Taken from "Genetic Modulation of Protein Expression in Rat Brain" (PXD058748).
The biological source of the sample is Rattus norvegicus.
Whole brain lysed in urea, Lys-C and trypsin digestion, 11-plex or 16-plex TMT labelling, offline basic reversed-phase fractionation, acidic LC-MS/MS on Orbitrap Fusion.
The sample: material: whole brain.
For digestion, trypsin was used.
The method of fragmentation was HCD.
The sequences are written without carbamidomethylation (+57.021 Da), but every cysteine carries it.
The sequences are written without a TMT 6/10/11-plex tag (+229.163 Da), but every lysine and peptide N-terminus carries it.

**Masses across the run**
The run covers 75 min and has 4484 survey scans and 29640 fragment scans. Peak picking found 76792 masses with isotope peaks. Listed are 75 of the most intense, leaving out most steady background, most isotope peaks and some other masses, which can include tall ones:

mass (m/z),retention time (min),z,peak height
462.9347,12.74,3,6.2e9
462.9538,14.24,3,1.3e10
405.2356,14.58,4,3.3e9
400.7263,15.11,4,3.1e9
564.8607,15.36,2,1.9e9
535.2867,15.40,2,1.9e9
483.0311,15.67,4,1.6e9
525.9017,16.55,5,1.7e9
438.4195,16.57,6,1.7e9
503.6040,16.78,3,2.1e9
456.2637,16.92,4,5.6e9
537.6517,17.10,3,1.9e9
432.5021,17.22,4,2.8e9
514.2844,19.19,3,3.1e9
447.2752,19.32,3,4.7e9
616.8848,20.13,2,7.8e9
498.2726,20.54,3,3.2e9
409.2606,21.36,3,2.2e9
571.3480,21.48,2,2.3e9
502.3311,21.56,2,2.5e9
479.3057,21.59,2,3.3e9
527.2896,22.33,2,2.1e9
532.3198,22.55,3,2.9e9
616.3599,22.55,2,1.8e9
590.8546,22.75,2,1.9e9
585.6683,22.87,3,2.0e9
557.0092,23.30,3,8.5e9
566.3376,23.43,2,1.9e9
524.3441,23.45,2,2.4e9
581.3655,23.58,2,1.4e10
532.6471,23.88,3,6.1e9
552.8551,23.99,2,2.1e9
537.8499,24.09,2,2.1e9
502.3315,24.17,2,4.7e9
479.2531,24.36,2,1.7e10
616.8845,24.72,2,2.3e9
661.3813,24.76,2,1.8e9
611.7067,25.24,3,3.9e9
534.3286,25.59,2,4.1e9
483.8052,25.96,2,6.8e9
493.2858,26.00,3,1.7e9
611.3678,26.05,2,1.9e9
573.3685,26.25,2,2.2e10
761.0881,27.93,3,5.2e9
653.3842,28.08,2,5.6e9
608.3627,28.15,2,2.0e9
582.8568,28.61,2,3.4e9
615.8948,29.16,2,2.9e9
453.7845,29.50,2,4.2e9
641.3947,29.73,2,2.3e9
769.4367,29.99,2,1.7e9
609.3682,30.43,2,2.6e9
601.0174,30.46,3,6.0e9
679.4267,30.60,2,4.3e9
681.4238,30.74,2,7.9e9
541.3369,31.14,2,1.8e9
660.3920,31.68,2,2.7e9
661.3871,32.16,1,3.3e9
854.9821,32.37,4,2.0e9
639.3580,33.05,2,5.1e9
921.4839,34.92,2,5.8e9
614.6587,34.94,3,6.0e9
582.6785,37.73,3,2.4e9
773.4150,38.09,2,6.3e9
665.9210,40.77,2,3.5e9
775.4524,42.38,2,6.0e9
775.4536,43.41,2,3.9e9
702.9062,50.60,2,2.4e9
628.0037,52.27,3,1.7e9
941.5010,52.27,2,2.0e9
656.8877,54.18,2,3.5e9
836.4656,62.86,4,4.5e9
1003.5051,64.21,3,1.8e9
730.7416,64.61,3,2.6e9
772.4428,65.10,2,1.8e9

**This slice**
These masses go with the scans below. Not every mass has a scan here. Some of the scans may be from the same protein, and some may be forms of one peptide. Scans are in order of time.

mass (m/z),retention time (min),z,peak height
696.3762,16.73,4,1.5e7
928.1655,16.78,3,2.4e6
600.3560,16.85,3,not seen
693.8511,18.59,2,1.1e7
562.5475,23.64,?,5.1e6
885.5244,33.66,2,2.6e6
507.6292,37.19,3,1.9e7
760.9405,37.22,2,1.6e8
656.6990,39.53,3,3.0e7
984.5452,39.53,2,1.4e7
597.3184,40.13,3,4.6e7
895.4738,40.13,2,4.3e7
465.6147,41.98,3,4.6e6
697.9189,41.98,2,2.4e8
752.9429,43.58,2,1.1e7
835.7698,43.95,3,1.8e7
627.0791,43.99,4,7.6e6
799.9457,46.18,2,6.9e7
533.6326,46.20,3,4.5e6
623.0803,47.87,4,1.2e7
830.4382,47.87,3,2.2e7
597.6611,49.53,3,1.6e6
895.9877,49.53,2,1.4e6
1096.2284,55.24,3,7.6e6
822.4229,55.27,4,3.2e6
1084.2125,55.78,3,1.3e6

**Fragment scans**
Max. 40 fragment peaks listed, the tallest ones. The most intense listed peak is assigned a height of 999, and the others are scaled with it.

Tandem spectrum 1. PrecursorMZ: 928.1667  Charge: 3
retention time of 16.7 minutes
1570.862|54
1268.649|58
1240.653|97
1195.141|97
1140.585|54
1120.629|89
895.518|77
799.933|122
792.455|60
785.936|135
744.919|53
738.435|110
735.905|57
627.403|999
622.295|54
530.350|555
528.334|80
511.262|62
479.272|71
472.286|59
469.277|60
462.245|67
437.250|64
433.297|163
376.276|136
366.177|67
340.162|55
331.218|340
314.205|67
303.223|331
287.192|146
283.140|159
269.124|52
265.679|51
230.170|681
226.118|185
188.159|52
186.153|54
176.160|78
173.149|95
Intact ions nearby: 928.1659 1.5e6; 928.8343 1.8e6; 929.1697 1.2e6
Assigned peaks:
y1 +K	376.276
y2 +G	433.297
y3 +P	530.350
y3²⁺	265.679
y4 +P	627.403
y4²⁺	314.205
b1 +T	331.218
b13²⁺	735.905
b14²⁺ +Q	799.933
y5-NH3	738.435
y7-CH4SO	895.518
y9-CH4SO	1120.629
b5-NH3	792.455
a1	303.223
int(PQ)	226.118
int(GGPG)	269.124
int(PQG)	283.140
int(PQGG)	340.162
int(PPQR)	479.272
whole tag	230.170
Assignment: TPPQRPAPQGGPGQPQGM[+15.9949]QPPGK 90%

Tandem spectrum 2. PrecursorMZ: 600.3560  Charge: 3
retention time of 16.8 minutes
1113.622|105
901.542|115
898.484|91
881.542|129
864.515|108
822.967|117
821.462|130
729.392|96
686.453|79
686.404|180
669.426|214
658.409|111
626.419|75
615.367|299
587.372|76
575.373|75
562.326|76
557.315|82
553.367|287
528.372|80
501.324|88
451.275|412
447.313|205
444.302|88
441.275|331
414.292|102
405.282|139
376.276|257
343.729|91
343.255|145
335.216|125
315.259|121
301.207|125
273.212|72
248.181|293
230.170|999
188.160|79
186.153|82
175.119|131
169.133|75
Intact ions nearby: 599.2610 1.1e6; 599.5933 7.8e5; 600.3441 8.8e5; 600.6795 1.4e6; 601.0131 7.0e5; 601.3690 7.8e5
Assigned peaks:
y1 +K	376.276
y2 +A	447.313
y3 +Q	575.373
b1 +A	301.207
b2 +L	414.292
b6	881.542
b6²⁺	441.275
b8²⁺ +QN	562.326
y4-H2O	658.409
b3-NH3	553.367
b6-NH3	864.515
a1	273.212
whole tag	230.170
Assignment: ALRPVDQNTQAK 99%

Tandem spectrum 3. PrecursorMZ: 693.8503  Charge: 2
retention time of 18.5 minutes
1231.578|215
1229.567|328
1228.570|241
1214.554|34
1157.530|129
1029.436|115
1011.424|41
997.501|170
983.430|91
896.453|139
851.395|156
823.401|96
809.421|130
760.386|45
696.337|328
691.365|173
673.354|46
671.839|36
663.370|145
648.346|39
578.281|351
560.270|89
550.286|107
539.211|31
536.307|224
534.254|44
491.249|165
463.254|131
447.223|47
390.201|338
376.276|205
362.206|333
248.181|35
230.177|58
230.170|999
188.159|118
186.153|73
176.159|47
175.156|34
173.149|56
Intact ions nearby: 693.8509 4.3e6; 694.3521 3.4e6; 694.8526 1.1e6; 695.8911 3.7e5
Assigned peaks:
y1 +K	376.276
y2 +C	536.307
y3 +C	696.337
y4 +L	809.421
y5 +S	896.453
y6 +T	997.501
b1 +C	390.201
b2 +T	491.249
b3 +S	578.281
b4 +L	691.365
b5 +C	851.395
b6 +C	1011.424
b3-H2O	560.270
b4-H2O	673.354
a1	362.206
a2	463.254
a3	550.286
a4	663.370
a5	823.401
a6	983.430
whole tag	230.170
Assignment: CTSLCCK 99%

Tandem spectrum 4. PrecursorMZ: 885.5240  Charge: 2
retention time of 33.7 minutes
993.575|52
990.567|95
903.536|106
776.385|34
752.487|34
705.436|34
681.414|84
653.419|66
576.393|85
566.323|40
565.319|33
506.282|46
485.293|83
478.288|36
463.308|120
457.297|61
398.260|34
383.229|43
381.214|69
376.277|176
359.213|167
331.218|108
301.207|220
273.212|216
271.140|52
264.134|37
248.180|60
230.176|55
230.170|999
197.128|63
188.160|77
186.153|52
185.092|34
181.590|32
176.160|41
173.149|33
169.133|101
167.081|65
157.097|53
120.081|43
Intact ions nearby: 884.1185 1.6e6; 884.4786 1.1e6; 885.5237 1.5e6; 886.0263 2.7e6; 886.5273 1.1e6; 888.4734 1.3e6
Assigned peaks:
y1 +K	376.277
y2 +S	463.308
y3 +L	576.393
y4 +E	705.436
y6 +PT	903.536
y7 +S	990.567
b1 +A	301.207
b2 +P	398.260
b3 +S	485.293
b5 +PV	681.414
a1	273.212
a3	457.297
a5	653.419
int(PSPV)	381.214
int(SPVV)	383.229
whole tag	230.170
Assignment: APSPVVSPTELSK 99%

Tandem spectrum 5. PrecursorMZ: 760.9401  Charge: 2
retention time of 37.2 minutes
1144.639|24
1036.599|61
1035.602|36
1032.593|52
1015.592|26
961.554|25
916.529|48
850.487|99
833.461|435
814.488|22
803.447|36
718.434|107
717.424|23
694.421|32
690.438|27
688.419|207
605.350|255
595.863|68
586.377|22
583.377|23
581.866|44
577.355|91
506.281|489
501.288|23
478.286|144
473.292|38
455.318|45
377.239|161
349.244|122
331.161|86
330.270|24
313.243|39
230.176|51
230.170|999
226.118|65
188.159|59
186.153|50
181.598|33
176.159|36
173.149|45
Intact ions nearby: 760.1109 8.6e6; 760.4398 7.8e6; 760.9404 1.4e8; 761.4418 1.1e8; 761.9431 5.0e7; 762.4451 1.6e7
Assigned peaks:
y3 +PQS	331.161
y4 +K	688.419
y5 +D	803.447
y6 +L	916.529
y7 +V	1015.592
y8 +E	1144.639
b1 +F	377.239
b2 +E	506.281
b3 +V	605.350
b4 +L	718.434
b5 +D	833.461
b6²⁺ +K	595.863
a1	349.244
a2	478.286
a3	577.355
a4	690.438
int(PQ)	226.118
int(KP)	455.318
int(DK)	473.292
int(KPQ)	583.377
int(LDK)	586.377
whole tag	230.170
Assignment: FEVLDKPQS 99%

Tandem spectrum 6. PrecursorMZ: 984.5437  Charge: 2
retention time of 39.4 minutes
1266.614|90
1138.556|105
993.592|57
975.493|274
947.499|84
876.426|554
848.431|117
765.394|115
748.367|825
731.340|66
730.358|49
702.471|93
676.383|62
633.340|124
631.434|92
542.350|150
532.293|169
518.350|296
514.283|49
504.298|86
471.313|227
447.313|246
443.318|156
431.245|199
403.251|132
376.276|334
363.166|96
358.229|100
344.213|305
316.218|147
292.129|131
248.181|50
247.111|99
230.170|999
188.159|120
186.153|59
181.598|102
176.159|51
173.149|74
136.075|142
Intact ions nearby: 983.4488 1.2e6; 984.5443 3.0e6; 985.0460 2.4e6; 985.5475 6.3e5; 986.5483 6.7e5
Assigned peaks:
y1 +K	376.276
y2 +A	447.313
y3 +A	518.350
y4 +I	631.434
y5 +A	702.471
y7 +YQ	993.592
b1 +N	344.213
b2 +S	431.245
b3 +T	532.293
b4 +T	633.340
b5 +D	748.367
b6 +Q	876.426
b7 +V	975.493
b8 +Y	1138.556
b9 +Q	1266.614
b3-H2O	514.283
b5-H2O	730.358
b5-NH3	731.340
a1	316.218
a2	403.251
a3	504.298
a6	848.431
a7	947.499
int(YQ)	292.129
int(YQA)	363.166
Imm-Y	136.075
whole tag	230.170
Assignment: NSTTDQVYQAIAAK 99%

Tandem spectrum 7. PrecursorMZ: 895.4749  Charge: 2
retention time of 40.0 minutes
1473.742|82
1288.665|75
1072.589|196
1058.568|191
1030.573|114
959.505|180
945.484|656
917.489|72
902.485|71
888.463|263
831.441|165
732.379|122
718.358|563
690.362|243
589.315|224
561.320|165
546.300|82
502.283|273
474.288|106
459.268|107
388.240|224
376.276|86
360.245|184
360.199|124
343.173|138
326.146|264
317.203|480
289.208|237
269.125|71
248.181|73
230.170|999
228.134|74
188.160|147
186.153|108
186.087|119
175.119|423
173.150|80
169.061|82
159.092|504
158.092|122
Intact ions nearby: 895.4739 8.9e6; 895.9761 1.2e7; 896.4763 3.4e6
Assigned peaks:
y1 +R	175.119
y3 +GQ	360.199
y4 +V	459.268
y5 +S	546.300
y6 +W	732.379
y8 +GI	902.485
y9 +G	959.505
y10 +L	1072.589
y12 +SE	1288.665
y14 +AN	1473.742
b1 +S	317.203
b2 +A	388.240
b3 +N	502.283
b4 +S	589.315
b5 +E	718.358
b6 +L	831.441
b7 +G	888.463
b8 +G	945.484
b9 +I	1058.568
y1-NH3	158.092
y3-NH3	343.173
a1	289.208
a2	360.245
a3	474.288
a4	561.320
a5	690.362
a8	917.489
a9	1030.573
int(AN)	186.087
int(LGG)	228.134
Imm-W	159.092
whole tag	230.170
Assignment: SANSELGGIWSVGQR 99%

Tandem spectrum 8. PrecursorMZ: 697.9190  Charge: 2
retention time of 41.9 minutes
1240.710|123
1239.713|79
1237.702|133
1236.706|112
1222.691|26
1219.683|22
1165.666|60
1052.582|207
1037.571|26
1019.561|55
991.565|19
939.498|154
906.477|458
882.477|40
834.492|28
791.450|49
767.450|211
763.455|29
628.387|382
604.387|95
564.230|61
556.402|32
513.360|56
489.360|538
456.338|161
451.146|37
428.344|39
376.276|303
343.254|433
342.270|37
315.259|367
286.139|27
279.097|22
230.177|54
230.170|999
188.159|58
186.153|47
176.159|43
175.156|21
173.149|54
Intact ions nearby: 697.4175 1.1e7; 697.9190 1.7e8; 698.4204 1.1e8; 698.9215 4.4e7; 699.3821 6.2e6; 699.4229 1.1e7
Assigned peaks:
y1 +K	376.276
y2 +I	489.360
y3 +D	604.387
y4 +Y	767.450
y5 +D	882.477
y6 +G	939.498
y7 +L	1052.582
b1 +I	343.254
b2 +L	456.338
b3 +G	513.360
b4 +D	628.387
b5 +Y	791.450
b6 +D	906.477
b7 +I	1019.561
a1	315.259
a2	428.344
a5	763.455
a7	991.565
int(DY)	279.097
int(LGD)	286.139
int(GDYD)	451.146
whole tag	230.170
Assignment: ILGDYDIK 99%

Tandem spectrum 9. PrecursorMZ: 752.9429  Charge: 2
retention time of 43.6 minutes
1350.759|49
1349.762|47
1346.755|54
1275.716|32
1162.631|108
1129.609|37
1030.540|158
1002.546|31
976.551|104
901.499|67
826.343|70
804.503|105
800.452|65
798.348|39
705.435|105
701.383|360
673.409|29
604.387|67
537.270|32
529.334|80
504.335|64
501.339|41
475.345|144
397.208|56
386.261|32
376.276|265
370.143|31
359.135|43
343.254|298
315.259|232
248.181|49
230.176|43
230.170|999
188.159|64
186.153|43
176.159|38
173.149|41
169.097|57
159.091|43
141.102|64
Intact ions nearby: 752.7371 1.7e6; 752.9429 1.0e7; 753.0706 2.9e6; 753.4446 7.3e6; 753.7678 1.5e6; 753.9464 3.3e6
Assigned peaks:
y1 +K	376.276
y2 +V	475.345
y3 +E	604.387
y4 +T	705.435
y5 +V	804.503
y7 +GD	976.551
y8 +W	1162.631
b1 +L	343.254
b2 +W	529.334
b4 +GD	701.383
b5 +V	800.452
b6 +T	901.499
b7 +E	1030.540
b8 +V	1129.609
a1	315.259
a2	501.339
a7	1002.546
int(WGD)	359.135
Imm-W	159.091
whole tag	230.170
Assignment: LWGDVTEVK 99%

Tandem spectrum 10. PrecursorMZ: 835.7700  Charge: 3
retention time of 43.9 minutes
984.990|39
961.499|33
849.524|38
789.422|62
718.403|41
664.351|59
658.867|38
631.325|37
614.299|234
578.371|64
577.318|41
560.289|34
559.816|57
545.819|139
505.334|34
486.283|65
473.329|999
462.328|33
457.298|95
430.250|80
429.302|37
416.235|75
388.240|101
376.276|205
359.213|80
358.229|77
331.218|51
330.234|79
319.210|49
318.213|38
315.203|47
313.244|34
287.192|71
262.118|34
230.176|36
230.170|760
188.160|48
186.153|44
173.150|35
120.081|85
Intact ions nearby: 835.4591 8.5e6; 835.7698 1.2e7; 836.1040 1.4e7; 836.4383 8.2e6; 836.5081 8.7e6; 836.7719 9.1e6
Assigned peaks:
y1 +K	376.276
y2 +P	473.329
b1 +G	287.192
b2 +E	416.235
y6-NH3	961.499
b4-CH4SO	614.299
b7-H2O²⁺	631.325
a2	388.240
Imm-F	120.081
whole tag	230.170
Assignment: GEM[+15.9949]DKFPTFNFEDPK 90%

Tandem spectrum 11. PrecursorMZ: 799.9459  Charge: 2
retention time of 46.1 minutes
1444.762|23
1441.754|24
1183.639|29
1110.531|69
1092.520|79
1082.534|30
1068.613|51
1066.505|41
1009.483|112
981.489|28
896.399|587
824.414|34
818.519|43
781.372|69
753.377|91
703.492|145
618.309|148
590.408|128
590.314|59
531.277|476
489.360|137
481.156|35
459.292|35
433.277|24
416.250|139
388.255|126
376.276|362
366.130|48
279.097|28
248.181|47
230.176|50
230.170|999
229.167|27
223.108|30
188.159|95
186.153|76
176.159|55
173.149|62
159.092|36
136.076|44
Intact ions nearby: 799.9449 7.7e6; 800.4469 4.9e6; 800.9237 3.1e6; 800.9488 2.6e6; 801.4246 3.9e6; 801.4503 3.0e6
Assigned peaks:
y1 +K	376.276
y2 +I	489.360
y3 +T	590.408
y4 +L	703.492
y5 +D	818.519
y7 +SY	1068.613
y8 +D	1183.639
b1 +W	416.250
b2 +D	531.277
b3 +S	618.309
b4 +Y	781.372
b5 +D	896.399
b6 +L	1009.483
b7 +T	1110.531
b7-H2O	1092.520
a1	388.255
a3	590.314
a4	753.377
a6	981.489
a7	1082.534
int(YD)	279.097
int(DSY)	366.130
int(DSYD)	481.156
Imm-Y	136.076
Imm-W	159.092
whole tag	230.170
Assignment: WDSYDLTIK 99%

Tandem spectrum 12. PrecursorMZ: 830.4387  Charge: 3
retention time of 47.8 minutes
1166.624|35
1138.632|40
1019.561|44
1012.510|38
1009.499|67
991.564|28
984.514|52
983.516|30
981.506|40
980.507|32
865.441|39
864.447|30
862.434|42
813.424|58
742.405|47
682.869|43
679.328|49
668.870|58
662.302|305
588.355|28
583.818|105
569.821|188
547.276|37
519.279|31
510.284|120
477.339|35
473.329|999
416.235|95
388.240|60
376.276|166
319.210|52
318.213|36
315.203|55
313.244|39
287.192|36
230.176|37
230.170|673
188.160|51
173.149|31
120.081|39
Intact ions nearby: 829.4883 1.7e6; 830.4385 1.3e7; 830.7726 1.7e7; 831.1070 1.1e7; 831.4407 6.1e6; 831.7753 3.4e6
Relative to scan 10, the neutral mass is about 15.99 Da lighter. Shared peaks include that scan's b1, b2, y1 and y2.
Assigned peaks:
y1 +K	376.276
y2 +P	473.329
y3 +D	588.355
b1 +G	287.192
b2 +E	416.235
b3 +M	547.276
b4 +D	662.302
b5 +K	1019.561
b5²⁺	510.284
b6 +F	1166.624
b6²⁺	583.818
b8²⁺ +PT	682.869
b10²⁺ +FN	813.424
a2	388.240
a3	519.279
a5	991.564
a6	1138.632
Imm-F	120.081
whole tag	230.170
Assignment: GEMDKFPTFNFEDPK 99%

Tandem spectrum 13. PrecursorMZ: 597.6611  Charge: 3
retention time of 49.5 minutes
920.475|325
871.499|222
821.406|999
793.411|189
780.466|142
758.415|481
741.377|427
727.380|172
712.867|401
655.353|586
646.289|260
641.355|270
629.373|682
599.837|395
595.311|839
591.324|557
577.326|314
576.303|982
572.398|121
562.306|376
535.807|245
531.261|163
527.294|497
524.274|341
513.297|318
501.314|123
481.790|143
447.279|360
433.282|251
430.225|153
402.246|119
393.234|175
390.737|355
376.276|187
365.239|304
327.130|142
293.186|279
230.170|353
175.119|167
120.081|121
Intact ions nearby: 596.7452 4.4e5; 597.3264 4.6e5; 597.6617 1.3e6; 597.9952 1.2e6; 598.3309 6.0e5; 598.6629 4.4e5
Assigned peaks:
y1 +R	175.119
y3 +NL	402.246
y4 +V	501.314
y6 +GA	629.373
y7 +E	758.415
y8 +L	871.499
b1 +Y	393.234
b2 +M	524.274
b3 +A	595.311
b5 +PE	821.406
b6 +V	920.475
a1	365.239
a5	793.411
whole tag	230.170
Assignment: YMAPEVLEGAVNLR 99%

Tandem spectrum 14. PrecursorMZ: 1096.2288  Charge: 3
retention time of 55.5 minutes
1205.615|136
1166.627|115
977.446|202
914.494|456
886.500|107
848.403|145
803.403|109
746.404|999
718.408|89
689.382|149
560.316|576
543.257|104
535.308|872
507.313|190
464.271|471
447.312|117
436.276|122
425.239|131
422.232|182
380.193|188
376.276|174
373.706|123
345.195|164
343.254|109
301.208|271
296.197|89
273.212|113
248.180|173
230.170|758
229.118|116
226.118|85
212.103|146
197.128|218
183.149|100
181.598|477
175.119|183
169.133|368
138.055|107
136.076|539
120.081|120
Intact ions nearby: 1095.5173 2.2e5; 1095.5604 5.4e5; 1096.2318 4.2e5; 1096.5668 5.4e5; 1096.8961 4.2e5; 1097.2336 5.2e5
Assigned peaks:
y1 +R	175.119
y5	560.316
y7 +QD	803.403
y10 +ILH	1166.627
b1 +A	301.208
b2 +Y	464.271
b3 +A	535.308
b5 +PG	689.382
b6 +G	746.404
b8 +PA	914.494
b10 +YQ	1205.615
a1	273.212
a2	436.276
a3	507.313
a6	718.408
a8	886.500
int(PV-CO)	169.133
int(PV)	197.128
int(PGG)	212.103
int(QP)	226.118
int(VE)	229.118
int(PVV)	296.197
int(PGGPA)	380.193
int(PVVE)	425.239
int(PGGPAY)	543.257
Imm-F	120.081
Imm-Y	136.076
whole tag	230.170
Assignment: AYAPGGPAYQPVVEAFGTDILHQDGTINR 90%

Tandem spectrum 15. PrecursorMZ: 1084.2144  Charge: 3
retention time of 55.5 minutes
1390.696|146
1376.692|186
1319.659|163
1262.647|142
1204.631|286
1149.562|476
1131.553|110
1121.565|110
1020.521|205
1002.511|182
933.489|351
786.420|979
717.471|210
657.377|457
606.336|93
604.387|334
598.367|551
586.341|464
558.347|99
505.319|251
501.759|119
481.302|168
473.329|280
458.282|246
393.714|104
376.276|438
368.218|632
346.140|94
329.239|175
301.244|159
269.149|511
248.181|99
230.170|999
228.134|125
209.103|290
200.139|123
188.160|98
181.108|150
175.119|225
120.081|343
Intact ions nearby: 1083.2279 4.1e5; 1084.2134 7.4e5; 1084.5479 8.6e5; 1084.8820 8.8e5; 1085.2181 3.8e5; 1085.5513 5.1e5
Assigned peaks:
y1 +R	175.119
b1 +V	329.239
b2 +E	458.282
b3 +Q	586.341
b4 +A	657.377
b5 +E	786.420
b6 +F	933.489
b7 +S	1020.521
b8 +E	1149.562
b9 +L	1262.647
b10 +N	1376.692
y5-CH4SO	598.367
y11-CH4SO	1204.631
y12-CH4SO	1319.659
y13-CH4SO	1390.696
b7-H2O	1002.511
b8-H2O	1131.553
a1	301.244
a3	558.347
a8	1121.565
int(AH-CO)	181.108
int(LN-CO)	200.139
int(AH)	209.103
int(LN)	228.134
Imm-F	120.081
whole tag	230.170
Assignment: VEQAEFSELNLVAHADGTYAVDM[+15.9949]QVLR 90%

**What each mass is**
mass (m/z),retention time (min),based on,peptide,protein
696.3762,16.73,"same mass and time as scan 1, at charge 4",TPPQRPAPQGGPGQPQGM[+15.9949]QPPGK,Syn2
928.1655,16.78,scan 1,TPPQRPAPQGGPGQPQGM[+15.9949]QPPGK,Syn2
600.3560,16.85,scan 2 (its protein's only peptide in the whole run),ALRPVDQNTQAK,Nsd1 (rests on one peptide)
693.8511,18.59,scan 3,CTSLCCK,Crbn
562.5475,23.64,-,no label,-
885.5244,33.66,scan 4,APSPVVSPTELSK,Shank2
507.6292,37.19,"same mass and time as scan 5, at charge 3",FEVLDKPQS,Atp5pf
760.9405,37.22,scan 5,FEVLDKPQS,Atp5pf
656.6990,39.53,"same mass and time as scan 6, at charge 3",NSTTDQVYQAIAAK,Snx27
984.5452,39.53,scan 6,NSTTDQVYQAIAAK,Snx27
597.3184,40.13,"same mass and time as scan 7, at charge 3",SANSELGGIWSVGQR,Cops8
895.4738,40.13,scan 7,SANSELGGIWSVGQR,Cops8
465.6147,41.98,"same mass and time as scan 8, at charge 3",ILGDYDIK,Syn2
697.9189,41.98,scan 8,ILGDYDIK,Syn2
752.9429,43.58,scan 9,LWGDVTEVK,Shank2
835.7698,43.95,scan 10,GEM[+15.9949]DKFPTFNFEDPK,Atp5pf
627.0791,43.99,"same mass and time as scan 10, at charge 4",GEM[+15.9949]DKFPTFNFEDPK,Atp5pf
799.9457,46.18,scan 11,WDSYDLTIK,Pcdh1
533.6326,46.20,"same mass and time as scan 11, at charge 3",WDSYDLTIK,Pcdh1
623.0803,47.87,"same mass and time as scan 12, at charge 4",GEMDKFPTFNFEDPK,Atp5pf
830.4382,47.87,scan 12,GEMDKFPTFNFEDPK,Atp5pf
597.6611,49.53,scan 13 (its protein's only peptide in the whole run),YMAPEVLEGAVNLR,Bmpr2 (rests on one peptide)
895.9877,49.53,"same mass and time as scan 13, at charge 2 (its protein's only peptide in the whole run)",YMAPEVLEGAVNLR,Bmpr2 (rests on one peptide)
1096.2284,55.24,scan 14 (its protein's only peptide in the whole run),AYAPGGPAYQPVVEAFGTDILHQDGTINR,Coasy (rests on one peptide)
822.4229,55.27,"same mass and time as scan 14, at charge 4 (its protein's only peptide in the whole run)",AYAPGGPAYQPVVEAFGTDILHQDGTINR,Coasy (rests on one peptide)
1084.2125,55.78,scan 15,VEQAEFSELNLVAHADGTYAVDM[+15.9949]QVLR,Syn2

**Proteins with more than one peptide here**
- Scans 1, 8 and 15: 3 peptides of Synapsin-2 (Syn2, Q63537). These scans cover residues 136-170 and 449-471 of its 586 residues.
- Scans 4 and 9: 2 peptides of SH3 and multiple ankyrin repeat domains protein 2 (Shank2, Q9QX74). These scans cover residues 1229-1237 and 1332-1344 of its 1474 residues.
- Scans 5, 10 and 12: 2 peptides of ATP synthase peripheral stalk subunit F6, mitochondrial (Atp5pf, P21571). These scans cover residues 85-108 of its 108 residues.